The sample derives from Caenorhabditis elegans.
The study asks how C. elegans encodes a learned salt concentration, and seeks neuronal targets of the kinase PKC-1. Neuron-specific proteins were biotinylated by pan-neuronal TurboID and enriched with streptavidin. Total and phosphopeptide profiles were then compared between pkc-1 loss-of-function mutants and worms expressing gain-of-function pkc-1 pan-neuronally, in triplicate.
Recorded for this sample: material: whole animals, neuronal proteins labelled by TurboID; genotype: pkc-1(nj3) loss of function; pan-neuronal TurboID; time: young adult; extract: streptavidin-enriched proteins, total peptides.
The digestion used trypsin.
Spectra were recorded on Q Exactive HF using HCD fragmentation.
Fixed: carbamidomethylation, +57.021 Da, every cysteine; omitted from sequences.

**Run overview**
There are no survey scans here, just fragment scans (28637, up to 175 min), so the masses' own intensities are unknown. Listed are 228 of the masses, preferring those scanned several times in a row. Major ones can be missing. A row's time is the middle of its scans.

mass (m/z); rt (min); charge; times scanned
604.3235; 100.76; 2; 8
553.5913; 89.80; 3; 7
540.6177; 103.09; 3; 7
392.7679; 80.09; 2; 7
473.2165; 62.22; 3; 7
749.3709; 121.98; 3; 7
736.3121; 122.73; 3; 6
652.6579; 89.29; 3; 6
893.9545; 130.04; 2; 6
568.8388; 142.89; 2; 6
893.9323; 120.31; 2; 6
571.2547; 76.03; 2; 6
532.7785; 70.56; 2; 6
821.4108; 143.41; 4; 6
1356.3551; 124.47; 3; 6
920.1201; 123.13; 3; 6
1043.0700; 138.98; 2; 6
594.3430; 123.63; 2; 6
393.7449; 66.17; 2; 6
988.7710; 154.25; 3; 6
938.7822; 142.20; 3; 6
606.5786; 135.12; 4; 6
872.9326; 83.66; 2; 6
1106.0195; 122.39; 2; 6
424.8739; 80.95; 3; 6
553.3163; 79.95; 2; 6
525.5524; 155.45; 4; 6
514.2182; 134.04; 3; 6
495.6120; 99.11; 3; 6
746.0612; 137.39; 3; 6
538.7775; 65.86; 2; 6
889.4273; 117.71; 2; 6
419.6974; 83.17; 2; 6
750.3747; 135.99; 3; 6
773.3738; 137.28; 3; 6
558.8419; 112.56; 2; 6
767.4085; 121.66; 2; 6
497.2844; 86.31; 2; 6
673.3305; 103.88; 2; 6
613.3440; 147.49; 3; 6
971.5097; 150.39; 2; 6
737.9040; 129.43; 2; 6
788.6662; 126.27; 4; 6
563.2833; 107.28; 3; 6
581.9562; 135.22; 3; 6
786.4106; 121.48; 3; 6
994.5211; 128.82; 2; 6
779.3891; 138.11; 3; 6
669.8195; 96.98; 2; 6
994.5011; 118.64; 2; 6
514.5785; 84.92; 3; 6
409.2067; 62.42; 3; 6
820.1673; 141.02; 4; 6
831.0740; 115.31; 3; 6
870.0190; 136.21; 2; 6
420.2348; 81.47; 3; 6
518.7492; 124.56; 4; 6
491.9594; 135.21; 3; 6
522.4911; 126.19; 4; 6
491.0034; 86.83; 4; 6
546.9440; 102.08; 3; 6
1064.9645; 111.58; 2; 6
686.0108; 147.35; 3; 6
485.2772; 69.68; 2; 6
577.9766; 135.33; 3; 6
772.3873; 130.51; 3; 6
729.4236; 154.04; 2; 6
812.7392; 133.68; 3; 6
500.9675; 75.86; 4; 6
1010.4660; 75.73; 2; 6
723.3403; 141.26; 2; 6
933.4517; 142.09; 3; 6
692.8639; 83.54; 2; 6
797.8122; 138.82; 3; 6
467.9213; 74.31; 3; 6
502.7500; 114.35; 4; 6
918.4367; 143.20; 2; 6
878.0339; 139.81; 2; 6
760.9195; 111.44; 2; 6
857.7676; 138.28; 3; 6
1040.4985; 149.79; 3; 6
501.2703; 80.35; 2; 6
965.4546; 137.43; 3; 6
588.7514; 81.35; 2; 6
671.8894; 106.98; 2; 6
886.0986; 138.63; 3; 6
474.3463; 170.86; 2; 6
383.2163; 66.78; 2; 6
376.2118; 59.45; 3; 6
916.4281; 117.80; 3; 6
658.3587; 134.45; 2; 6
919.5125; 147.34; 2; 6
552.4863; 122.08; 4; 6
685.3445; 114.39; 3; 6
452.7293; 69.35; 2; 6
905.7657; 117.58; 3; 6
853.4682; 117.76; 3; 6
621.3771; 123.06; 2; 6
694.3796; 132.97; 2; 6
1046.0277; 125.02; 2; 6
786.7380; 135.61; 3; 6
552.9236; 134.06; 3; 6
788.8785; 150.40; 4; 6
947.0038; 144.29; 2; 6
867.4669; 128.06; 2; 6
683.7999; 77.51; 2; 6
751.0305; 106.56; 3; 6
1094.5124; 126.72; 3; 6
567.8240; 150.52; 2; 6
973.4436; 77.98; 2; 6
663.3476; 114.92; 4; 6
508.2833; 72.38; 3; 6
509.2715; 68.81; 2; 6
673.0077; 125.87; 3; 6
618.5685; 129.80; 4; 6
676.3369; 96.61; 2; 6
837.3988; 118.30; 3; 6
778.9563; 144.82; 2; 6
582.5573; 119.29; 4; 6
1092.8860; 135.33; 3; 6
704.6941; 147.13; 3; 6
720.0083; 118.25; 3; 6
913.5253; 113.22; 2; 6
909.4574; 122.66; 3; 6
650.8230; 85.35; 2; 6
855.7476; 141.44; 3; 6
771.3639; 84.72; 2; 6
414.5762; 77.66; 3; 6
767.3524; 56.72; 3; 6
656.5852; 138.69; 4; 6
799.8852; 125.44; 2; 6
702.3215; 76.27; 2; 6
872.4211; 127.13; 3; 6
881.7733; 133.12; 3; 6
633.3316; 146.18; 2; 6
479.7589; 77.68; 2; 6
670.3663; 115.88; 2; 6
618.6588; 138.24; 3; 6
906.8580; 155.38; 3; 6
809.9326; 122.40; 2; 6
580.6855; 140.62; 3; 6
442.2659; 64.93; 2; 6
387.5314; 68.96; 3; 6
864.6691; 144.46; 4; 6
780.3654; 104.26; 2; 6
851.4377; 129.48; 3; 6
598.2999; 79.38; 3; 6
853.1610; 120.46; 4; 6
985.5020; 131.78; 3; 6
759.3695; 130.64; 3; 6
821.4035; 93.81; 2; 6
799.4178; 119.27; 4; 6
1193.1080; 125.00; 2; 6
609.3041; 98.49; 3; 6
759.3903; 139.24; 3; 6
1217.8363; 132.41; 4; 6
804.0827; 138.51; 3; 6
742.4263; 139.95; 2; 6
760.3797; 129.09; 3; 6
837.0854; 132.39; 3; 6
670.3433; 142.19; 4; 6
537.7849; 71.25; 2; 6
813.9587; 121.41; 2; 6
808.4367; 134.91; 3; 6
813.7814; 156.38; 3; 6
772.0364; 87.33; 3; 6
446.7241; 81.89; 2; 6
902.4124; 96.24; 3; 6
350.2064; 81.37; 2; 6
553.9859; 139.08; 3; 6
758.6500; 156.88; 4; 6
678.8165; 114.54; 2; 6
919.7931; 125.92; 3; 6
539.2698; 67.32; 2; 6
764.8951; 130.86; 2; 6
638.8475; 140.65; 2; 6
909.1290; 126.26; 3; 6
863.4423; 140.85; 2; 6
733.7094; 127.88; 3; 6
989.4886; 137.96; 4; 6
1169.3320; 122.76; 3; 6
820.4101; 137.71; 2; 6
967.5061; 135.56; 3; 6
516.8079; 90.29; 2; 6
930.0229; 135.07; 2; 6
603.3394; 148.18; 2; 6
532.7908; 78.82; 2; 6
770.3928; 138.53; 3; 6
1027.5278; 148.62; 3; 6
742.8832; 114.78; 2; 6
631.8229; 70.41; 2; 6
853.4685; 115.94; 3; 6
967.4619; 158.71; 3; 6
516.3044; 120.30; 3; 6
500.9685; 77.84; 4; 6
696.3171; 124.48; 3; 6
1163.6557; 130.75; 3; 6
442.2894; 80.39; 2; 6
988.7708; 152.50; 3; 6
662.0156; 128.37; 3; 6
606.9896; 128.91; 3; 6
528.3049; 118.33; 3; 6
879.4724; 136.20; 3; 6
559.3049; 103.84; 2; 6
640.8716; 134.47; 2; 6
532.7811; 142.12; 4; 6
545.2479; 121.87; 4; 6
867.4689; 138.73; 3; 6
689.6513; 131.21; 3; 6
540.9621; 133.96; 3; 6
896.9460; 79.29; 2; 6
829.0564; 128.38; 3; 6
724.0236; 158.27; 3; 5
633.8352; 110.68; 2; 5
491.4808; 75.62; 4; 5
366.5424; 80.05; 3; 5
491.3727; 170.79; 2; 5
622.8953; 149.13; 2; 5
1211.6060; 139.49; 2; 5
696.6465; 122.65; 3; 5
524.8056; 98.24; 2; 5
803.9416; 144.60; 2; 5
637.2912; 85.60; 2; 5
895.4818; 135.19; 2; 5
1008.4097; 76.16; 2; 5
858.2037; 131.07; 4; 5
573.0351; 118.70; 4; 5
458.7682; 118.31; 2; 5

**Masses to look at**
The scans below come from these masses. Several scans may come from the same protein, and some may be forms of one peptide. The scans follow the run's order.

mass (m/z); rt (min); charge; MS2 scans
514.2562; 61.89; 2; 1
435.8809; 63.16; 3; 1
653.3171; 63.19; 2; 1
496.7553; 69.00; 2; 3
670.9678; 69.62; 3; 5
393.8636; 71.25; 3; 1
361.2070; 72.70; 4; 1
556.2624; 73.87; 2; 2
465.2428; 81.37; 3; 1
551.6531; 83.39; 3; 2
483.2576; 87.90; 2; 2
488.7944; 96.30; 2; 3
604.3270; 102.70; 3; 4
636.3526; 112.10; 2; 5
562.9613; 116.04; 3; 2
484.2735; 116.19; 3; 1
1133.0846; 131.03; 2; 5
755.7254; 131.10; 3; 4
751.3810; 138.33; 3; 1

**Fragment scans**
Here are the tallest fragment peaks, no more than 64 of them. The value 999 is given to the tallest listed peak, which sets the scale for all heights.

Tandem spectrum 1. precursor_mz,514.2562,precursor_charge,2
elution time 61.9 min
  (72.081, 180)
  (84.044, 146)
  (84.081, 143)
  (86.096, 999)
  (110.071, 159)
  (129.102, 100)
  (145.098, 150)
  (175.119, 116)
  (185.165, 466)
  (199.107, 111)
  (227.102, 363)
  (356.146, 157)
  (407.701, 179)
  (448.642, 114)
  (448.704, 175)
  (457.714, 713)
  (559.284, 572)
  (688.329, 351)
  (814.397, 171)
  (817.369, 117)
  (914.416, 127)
Call: IPEEPDTAR
Conf.: 99%
Identified fragments: 86.096 Imm-L/I, 457.714 y8^2, 559.284 y5, 227.102 int PE, 688.329 y6, 448.704 y8-H2O^2, 356.146 int PEE, 84.044 Imm-E-H2O, 914.416 y8, 817.369 y7, 175.119 y1, 199.107 int PE-CO

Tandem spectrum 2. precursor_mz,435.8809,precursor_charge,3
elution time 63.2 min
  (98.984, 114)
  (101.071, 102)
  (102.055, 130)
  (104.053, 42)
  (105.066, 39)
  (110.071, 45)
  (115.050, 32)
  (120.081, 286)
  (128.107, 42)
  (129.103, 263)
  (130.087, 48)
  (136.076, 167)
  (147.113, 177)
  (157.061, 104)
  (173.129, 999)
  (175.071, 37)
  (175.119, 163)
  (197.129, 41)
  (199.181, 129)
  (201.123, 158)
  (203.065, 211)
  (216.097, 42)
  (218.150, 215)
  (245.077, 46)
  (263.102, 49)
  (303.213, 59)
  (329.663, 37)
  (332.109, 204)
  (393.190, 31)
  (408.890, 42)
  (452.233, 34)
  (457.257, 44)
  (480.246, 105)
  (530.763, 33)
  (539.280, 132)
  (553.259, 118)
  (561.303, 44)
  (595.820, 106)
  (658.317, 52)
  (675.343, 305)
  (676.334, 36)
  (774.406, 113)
Call: SISDEVNEEKR
Conf.: 99%
Identified fragments: 173.129 a2, 675.343 y5, 203.065 int SD, 332.109 int SDE, 175.119 y1, 201.123 b2, 102.055 Imm-E, 553.259 y9^2, 774.406 y6, 303.213 y2, 658.317 y5-NH3, 245.077 int DE, 561.303 y4, 329.663 y5-NH3^2, 175.071 int SD-CO, 452.233 y7^2

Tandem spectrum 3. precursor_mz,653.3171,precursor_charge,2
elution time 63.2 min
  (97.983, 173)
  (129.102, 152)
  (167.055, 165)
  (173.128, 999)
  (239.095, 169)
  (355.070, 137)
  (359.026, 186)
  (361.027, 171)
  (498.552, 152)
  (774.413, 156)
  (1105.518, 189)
Call: SISDEVNEEKR
Conf.: 60%
Identified fragments: 173.128 a2, 1105.518 y9, 774.413 y6

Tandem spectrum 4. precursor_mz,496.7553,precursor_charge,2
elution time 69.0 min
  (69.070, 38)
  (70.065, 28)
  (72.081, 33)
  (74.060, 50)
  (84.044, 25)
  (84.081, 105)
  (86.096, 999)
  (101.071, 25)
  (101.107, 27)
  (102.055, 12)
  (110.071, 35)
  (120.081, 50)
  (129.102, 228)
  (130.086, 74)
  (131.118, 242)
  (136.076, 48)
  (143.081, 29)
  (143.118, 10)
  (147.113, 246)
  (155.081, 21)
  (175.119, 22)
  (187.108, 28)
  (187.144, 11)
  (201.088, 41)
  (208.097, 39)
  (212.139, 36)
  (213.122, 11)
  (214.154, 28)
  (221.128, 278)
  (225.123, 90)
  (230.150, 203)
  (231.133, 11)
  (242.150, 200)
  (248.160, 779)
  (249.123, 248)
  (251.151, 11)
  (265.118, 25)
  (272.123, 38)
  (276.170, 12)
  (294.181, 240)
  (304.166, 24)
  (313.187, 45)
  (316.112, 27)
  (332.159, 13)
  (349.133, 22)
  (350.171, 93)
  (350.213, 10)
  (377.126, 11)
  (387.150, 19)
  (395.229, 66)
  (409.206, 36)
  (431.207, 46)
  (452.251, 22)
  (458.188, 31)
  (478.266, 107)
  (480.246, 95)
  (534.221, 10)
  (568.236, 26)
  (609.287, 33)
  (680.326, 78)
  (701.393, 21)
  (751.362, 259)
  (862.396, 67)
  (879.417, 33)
Call: IQAAEADFK
Conf.: 99%
Identified fragments: 86.096 Imm-L/I, 751.362 y7, 147.113 y1, 294.181 y2, 129.102 y1-H2O, 242.150 b2, 84.081 Imm-K-NH3, 480.246 y4, 225.123 b2-NH3, 680.326 y6, 130.086 y1-NH3, 862.396 y8-NH3, 120.081 Imm-F, 431.207 y8-H2O^2, 313.187 b3, 201.088 int AE, 272.123 int AAE, 409.206 y3, 879.417 y8, 609.287 y5, 143.081 int AA, 214.154 a2, 101.107 Imm-K, 316.112 int EAD, 101.071 Imm-Q, 84.044 Imm-E-H2O, 387.150 int AEAD, 276.170 y2-H2O, 102.055 Imm-E

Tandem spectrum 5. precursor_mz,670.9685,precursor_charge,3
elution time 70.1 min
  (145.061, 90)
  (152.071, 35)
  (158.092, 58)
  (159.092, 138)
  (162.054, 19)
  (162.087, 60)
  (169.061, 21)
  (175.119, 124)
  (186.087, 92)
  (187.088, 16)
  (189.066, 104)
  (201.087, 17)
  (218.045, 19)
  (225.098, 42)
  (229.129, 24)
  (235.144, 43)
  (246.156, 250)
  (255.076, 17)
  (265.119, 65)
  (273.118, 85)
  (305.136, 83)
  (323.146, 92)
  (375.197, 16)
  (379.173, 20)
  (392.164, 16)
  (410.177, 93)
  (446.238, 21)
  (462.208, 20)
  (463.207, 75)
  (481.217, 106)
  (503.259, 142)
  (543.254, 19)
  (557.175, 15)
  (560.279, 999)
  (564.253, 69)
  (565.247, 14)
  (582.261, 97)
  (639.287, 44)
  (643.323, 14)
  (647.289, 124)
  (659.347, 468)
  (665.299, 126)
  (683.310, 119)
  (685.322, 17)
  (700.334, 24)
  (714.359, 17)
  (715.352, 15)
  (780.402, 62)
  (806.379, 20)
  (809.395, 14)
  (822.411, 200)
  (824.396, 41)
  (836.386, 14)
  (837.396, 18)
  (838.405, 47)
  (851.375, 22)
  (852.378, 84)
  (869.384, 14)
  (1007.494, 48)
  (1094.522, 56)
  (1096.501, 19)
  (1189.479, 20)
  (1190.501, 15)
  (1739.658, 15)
Call: unidentified

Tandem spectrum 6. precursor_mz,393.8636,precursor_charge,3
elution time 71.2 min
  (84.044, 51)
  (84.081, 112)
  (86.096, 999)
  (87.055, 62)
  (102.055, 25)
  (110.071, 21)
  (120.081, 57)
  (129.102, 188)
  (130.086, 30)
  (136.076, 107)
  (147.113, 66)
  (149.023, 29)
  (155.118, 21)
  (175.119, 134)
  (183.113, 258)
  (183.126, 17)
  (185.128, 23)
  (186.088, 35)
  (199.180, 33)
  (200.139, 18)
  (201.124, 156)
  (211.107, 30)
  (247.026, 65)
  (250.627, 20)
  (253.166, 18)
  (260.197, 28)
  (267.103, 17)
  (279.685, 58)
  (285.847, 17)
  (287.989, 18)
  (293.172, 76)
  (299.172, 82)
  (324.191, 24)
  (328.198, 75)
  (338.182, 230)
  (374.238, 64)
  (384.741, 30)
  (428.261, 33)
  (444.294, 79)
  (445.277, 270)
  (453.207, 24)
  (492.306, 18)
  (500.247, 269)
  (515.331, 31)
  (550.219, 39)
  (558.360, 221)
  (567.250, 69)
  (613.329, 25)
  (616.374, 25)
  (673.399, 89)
Call: LRDDLNDYR
Conf.: 99%
Identified fragments: 86.096 Imm-L/I, 500.247 b4, 338.182 y2, 175.119 y1, 136.076 Imm-Y, 567.250 y4, 87.055 Imm-N, 550.219 y4-NH3, 613.329 b5, 453.207 y3, 250.627 b4^2, 253.166 b2-NH3

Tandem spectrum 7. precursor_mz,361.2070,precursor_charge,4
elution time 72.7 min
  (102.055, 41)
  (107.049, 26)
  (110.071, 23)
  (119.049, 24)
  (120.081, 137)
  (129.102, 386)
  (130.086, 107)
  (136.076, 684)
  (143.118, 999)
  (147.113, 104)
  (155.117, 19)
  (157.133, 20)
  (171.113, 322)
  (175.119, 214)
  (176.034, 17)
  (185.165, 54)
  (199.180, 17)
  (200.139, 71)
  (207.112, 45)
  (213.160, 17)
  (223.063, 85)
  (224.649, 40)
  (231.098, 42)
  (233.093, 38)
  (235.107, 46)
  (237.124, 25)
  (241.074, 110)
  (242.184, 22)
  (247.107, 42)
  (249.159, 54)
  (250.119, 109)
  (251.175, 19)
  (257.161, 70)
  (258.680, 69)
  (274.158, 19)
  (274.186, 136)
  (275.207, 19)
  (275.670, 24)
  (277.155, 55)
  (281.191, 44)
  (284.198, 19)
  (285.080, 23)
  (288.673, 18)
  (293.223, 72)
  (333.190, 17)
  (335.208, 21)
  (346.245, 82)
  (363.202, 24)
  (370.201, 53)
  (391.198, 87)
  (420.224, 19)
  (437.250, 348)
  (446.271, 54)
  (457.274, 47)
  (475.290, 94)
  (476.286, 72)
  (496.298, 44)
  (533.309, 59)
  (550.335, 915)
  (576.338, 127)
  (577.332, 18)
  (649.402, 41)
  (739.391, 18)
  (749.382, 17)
Call: LKYALNYTEAKK
Conf.: 99%
Identified fragments: 136.076 Imm-Y, 129.102 y1-H2O, 576.338 y5, 130.086 y1-NH3, 147.113 y1, 475.290 y4, 391.198 int LNY, 346.245 y3, 476.286 b4, 370.201 y6^2, 457.274 y4-H2O, 102.055 Imm-E, 363.202 int KYA, 242.184 b2, 275.207 y2, 739.391 y6, 288.673 y5^2

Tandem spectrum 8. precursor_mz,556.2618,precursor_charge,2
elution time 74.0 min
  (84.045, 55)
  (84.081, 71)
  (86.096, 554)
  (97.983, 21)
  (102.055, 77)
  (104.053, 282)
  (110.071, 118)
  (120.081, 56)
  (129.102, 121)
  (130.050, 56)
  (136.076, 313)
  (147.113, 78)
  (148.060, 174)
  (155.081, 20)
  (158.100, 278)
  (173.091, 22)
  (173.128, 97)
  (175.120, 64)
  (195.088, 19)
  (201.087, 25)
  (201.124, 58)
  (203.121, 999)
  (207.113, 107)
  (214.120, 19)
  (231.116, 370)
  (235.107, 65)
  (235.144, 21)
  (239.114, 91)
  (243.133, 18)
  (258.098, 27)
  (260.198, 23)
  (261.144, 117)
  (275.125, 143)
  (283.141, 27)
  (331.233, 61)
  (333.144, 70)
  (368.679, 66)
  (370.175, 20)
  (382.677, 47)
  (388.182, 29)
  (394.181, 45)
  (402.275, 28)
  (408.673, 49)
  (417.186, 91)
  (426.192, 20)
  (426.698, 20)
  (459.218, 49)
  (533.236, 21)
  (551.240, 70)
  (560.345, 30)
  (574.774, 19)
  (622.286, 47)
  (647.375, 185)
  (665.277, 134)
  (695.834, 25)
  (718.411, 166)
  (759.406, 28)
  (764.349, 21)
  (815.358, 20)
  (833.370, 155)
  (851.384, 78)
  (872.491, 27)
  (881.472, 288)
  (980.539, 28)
Call: unassigned
Several fragments fit a peptide of similar m/z: MVYASSAAAIK/2 at m/z 556.29, with 147.113 y1, 231.116 b2, 260.198 y2, 331.233 y3, 394.181 b3, 647.375 y7, 718.411 y8, 881.472 y9, 980.539 y10

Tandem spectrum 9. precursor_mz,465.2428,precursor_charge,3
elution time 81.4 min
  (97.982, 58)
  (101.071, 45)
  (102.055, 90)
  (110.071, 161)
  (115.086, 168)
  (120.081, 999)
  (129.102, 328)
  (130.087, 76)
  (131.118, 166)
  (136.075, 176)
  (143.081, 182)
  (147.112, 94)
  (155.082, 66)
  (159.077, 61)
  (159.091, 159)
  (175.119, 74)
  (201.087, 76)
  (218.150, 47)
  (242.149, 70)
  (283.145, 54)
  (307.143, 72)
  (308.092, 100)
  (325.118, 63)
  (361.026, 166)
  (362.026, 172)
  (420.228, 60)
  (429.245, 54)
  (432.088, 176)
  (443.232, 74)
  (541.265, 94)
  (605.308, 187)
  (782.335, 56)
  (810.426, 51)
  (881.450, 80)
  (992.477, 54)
Relative to scan 4, this peptide measures about 401.21 Da heavier. Recurring here: that scan's b2 and y1. Shifted by that mass: that scan's y3 to 810.426 (y6 here), y4 to 881.450 (y7 here).
Call: IQAAEADFKLCK
Conf.: 99%
Identified fragments: 120.081 Imm-F, 129.102 y1-H2O, 541.265 y9^2, 147.112 y1, 102.055 Imm-E, 881.450 y7, 130.087 y1-NH3, 307.143 y2, 242.149 b2, 420.228 y3, 992.477 y8-H2O, 810.426 y6, 101.071 Imm-Q

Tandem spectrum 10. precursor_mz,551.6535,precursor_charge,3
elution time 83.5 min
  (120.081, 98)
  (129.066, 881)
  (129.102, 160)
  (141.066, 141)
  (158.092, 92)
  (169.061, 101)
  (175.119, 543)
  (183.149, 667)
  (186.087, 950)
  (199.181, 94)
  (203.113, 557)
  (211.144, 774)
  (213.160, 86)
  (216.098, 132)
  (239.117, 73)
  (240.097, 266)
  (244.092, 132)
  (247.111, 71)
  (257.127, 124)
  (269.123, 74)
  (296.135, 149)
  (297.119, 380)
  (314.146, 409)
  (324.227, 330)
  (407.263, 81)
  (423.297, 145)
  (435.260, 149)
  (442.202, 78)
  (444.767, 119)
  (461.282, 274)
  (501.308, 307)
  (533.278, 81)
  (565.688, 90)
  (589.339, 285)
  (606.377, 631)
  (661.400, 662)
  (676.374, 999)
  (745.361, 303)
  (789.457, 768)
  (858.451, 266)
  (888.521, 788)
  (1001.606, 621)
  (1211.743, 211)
Call: GAGQQPIIVLSQGTKR
Conf.: 99%
Identified fragments: 676.374 y6, 186.087 b3, 129.066 b2, 888.521 y8, 211.144 int PI, 789.457 y7, 183.149 int PI-CO, 661.400 y12-H2O^2, 606.377 y11^2, 1001.606 y9, 175.119 y1, 314.146 b4, 297.119 b4-NH3, 324.227 int PII, 501.308 y9^2, 589.339 y5, 461.282 y4, 1211.743 y11, 296.135 b4-H2O, 423.297 int PIIV, 216.098 int SQ, 257.127 int QQ, 444.767 y8^2, 158.092 a3, 213.160 int IV, 442.202 b5

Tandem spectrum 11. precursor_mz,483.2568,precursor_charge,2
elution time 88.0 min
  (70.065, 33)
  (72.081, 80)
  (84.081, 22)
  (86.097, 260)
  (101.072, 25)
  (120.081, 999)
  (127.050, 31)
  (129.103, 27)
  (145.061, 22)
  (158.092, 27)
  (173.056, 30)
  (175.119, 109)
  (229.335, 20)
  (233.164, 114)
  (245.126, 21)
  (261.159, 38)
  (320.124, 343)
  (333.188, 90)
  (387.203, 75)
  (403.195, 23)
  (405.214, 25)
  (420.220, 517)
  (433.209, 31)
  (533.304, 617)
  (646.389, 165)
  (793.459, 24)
Call: GDFLISASR
Conf.: 99%
Identified fragments: 120.081 Imm-F, 533.304 y5, 420.220 y4, 320.124 b3, 86.097 Imm-L/I, 646.389 y6, 233.164 int FL-CO, 175.119 y1, 333.188 y3, 261.159 int FL, 433.209 b4, 173.056 b2, 158.092 y1-NH3, 405.214 a4, 793.459 y7, 403.195 y4-NH3, 145.061 a2, 245.126 y2-NH3

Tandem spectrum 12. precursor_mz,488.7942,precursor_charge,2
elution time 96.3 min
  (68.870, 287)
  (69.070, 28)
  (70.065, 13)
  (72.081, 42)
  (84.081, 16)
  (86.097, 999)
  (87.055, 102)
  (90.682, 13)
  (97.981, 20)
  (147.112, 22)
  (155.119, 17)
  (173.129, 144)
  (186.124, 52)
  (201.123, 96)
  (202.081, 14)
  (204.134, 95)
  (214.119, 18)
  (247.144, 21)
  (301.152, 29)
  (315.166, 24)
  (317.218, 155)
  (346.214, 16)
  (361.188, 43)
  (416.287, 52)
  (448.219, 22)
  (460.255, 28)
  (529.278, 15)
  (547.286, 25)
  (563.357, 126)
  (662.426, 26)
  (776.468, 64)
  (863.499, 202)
Call: ISNVFVIGK
Conf.: 99%
Identified fragments: 86.097 Imm-L/I, 863.499 y8, 317.218 y3, 173.129 a2, 563.357 y5, 87.055 Imm-N, 201.123 b2, 204.134 y2, 776.468 y7, 416.287 y4, 186.124 y2-H2O, 361.188 int NVF, 72.081 Imm-V, 301.152 int SNV, 460.255 int NVFV, 662.426 y6, 315.166 b3, 448.219 int SNVF, 147.112 y1, 247.144 int VF, 214.119 int NV, 346.214 int VFV, 84.081 Imm-K-NH3, 202.081 int SN

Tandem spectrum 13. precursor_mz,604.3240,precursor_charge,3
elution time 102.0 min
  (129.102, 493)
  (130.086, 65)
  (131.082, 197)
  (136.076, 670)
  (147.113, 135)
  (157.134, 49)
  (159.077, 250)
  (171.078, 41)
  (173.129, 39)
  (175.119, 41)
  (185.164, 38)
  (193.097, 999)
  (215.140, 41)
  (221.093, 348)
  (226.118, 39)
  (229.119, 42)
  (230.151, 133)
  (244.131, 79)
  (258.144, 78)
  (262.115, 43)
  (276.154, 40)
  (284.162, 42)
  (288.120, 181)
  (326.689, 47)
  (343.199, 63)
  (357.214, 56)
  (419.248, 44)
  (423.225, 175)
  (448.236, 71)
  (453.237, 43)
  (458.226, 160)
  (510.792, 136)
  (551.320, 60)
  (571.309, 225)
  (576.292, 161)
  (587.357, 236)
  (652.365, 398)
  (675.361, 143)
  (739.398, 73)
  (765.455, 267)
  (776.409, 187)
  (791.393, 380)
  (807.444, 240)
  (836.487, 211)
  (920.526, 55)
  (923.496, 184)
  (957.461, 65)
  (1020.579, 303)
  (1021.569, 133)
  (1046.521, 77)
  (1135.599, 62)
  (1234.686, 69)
Call: GYLDKVDPSAITKFEK
Conf.: 99%
Identified fragments: 193.097 a2, 136.076 Imm-Y, 129.102 y1-H2O, 652.365 y5, 791.393 b7, 221.093 b2, 1020.579 y9, 765.455 y6, 571.309 b11-H2O^2, 836.487 y7, 423.225 y3, 510.792 y9^2, 147.113 y1, 230.151 int TK, 244.131 int DK, 258.144 y2-H2O, 1046.521 b10, 739.398 y13^2, 1234.686 y11, 130.086 y1-NH3, 957.461 b9-H2O, 343.199 int DKV, 1135.599 y10, 551.320 y4, 357.214 int LDK, 326.689 y5^2, 229.119 int LD, 215.140 int IT, 276.154 y2
Probably mixed in: SAEIGYPVMLK/2 at m/z 604.32, with 159.077 b2, 288.120 b3, 458.226 b5, 587.357 y5, 807.444 y7, 920.526 y8

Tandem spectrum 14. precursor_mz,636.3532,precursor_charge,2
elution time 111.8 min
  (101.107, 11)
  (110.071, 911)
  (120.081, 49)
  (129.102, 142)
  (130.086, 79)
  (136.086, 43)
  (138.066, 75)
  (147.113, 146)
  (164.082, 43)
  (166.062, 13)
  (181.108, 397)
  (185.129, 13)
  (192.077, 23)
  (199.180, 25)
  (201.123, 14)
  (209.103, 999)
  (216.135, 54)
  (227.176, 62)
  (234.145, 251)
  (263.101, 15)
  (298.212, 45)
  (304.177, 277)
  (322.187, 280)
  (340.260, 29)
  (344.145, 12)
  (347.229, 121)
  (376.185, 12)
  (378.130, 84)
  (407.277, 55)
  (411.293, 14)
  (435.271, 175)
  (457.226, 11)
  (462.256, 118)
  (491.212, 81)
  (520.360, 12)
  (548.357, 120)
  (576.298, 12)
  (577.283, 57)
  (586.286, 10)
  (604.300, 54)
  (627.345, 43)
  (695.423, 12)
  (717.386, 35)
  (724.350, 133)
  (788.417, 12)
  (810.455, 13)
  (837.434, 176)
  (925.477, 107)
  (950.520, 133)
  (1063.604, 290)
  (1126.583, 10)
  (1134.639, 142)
Call: HALIIFDDLSK
Conf.: 99%
Identified fragments: 209.103 b2, 110.071 Imm-H, 181.108 a2, 1063.604 y9, 322.187 b3, 304.177 b3-H2O, 234.145 y2, 837.434 y7, 435.271 b4, 147.113 y1, 129.102 y1-H2O, 1134.639 y10, 950.520 y8, 724.350 y6, 347.229 y3, 548.357 b5, 462.256 y4, 925.477 b8, 378.130 int FDD, 491.212 int IFDD, 130.086 y1-NH3, 227.176 int LI, 577.283 y5, 407.277 a4, 216.135 y2-H2O, 120.081 Imm-F, 298.212 int ALI, 627.345 parent-H2O^2, 340.260 int LII, 199.180 int LI-CO, 263.101 int FD, 411.293 int ALII, 201.123 int LS, 185.129 int AL, 810.455 b7, 520.360 a5, 344.145 int DDL, 376.185 int IFD, 695.423 b6, 101.107 Imm-K

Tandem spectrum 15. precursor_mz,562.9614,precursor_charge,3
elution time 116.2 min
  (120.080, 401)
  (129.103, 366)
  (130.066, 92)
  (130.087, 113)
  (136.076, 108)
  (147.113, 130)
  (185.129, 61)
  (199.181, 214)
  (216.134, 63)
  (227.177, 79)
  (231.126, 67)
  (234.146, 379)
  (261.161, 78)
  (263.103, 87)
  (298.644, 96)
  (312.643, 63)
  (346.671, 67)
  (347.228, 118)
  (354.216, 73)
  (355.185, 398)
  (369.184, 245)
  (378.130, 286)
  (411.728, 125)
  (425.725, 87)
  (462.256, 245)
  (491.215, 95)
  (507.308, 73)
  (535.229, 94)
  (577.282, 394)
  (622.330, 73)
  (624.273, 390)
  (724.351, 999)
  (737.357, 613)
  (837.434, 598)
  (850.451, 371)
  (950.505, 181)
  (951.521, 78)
Compared with scan 14, this peptide measures about 415.17 Da heavier. Shared peaks include scan 14's y1, y2, y3, y4, y5, y6, y7 and y8. Shifted by that mass: that scan's b2 to 624.273 (b6 here), b3 to 737.357 (b7 here), b4 to 850.451 (b8 here).
Call: DN[Deamidated]GKHALIIFDDLSK
Conf.: 95%
Identified fragments: 724.351 y6, 737.357 b7, 837.434 y7, 120.080 Imm-F, 577.282 y5, 624.273 b6, 234.146 y2, 850.451 b8, 129.103 y1-H2O, 378.130 int FDD, 462.256 y4, 369.184 b7^2, 199.181 int LI-CO, 950.505 y8, 147.113 y1, 347.228 y3, 130.087 y1-NH3, 491.215 int IFDD, 535.229 b5-H2O, 425.725 b8^2, 263.103 int FD, 227.177 int LI, 261.161 int IF, 312.643 b6^2, 216.134 y2-H2O, 185.129 int AL

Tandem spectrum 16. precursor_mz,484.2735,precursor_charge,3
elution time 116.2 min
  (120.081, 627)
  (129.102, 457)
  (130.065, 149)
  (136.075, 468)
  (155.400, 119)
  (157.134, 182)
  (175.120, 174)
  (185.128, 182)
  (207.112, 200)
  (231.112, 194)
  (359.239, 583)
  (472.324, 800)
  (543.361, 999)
Call: EFFKNELALAIR
Conf.: 90%
Identified fragments: 543.361 y5, 472.324 y4, 120.081 Imm-F, 359.239 y3, 157.134 int LA-CO, 185.128 int LA, 175.120 y1

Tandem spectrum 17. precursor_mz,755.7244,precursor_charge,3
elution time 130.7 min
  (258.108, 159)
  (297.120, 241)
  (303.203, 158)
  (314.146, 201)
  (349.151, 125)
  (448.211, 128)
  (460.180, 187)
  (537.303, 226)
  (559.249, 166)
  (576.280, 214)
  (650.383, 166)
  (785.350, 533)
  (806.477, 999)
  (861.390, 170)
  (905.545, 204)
Call: QGQYVPMGIEEQVGVIYAGVK
Conf.: 90%
Identified fragments: 806.477 y8, 297.120 b3-NH3, 537.303 y5, 576.280 b5, 905.545 y9, 314.146 b3, 460.180 b4-NH3, 861.390 b8, 559.249 b5-NH3, 650.383 y6, 258.108 int EQ, 303.203 y3, 349.151 int GQY

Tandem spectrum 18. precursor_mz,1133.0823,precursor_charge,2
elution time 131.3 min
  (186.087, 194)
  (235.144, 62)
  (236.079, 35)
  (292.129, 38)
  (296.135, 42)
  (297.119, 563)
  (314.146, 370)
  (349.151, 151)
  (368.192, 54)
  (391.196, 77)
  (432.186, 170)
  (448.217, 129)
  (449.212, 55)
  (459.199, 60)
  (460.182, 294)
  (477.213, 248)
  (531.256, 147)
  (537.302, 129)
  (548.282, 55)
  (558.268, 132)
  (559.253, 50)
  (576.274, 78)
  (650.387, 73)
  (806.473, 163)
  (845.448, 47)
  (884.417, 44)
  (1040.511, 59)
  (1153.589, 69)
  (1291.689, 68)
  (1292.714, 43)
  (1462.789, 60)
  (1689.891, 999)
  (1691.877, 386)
The same neutral mass as scan 17, in a different charge state. The peaks in common include that scan's b3, b5, y5, y6 and y8.
Call: QGQYVPMGIEEQVGVIYAGVK
Conf.: 90%
Identified fragments: 1689.891 y16, 297.119 b3-NH3, 314.146 b3, 460.182 b4-NH3, 477.213 b4, 186.087 b2, 806.473 y8, 349.151 int GQY, 558.268 b5-H2O, 537.302 y5, 448.217 int GQYV, 576.274 b5, 391.196 int QYV, 650.387 y6, 1291.689 y12, 459.199 b4-H2O, 449.212 a4, 548.282 a5, 559.253 b5-NH3, 845.448 y16^2, 296.135 b3-H2O, 292.129 int QY

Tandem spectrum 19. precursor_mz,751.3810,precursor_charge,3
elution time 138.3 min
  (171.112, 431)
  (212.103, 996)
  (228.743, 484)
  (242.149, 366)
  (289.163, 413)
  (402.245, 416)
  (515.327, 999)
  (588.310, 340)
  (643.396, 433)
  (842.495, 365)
Call: VAAFAQFGSDLDASTQQLLNR
Conf.: 90%
Identified fragments: 515.327 y4, 643.396 y5, 171.112 b2, 402.245 y3, 289.163 y2, 242.149 b3, 588.310 b6

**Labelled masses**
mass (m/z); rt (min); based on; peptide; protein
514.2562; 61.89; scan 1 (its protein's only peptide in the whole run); IPEEPDTAR; pde-4 (rests on one peptide)
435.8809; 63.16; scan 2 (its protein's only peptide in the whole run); SISDEVNEEKR; mrpl-21 (rests on one peptide)
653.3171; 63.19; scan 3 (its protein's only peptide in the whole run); SISDEVNEEKR (uncertain); mrpl-21, if the peptide is right (rests on one peptide)
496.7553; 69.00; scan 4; IQAAEADFK; rps-4
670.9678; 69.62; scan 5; unknown; -
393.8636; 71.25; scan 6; LRDDLNDYR; ifb-2
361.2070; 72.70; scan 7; LKYALNYTEAKK; rps-4
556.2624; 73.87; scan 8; unknown; -
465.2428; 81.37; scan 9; IQAAEADFKLCK; rps-4
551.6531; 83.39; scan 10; GAGQQPIIVLSQGTKR; cct-3
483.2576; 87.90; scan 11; GDFLISASR; eif-3.I
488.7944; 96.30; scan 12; ISNVFVIGK; rps-4
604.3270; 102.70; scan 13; GYLDKVDPSAITKFEK; atp-1
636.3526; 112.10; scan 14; HALIIFDDLSK; atp-1
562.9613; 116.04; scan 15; DN[Deamidated]GKHALIIFDDLSK; atp-1
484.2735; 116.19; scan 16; EFFKNELALAIR; ifb-2 (or a close relative)
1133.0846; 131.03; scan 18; QGQYVPMGIEEQVGVIYAGVK; atp-1
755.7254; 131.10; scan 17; QGQYVPMGIEEQVGVIYAGVK; atp-1
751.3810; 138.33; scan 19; VAAFAQFGSDLDASTQQLLNR; atp-1

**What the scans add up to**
- Scans 4, 7, 9 and 12: 4 peptides of Small ribosomal subunit protein eS4 (rps-4, Q9N3X2). These scans cover residues 51-62, 113-124 and 221-229 of its 259 residues.
- Scans 6 and 16: 2 peptides of Intermediate filament protein ifb-2 (ifb-2, Q19286). These scans cover residues 117-125 and 236-247 of its 543 residues. 1 of the peptides could also come from a close relative.
- Scans 13, 14, 15, 17, 18 and 19: 5 peptides of ATP synthase subunit alpha, mitochondrial (atp-1, Q9XXK1). These scans cover residues 287-301, 428-448 and 458-494 of its 538 residues.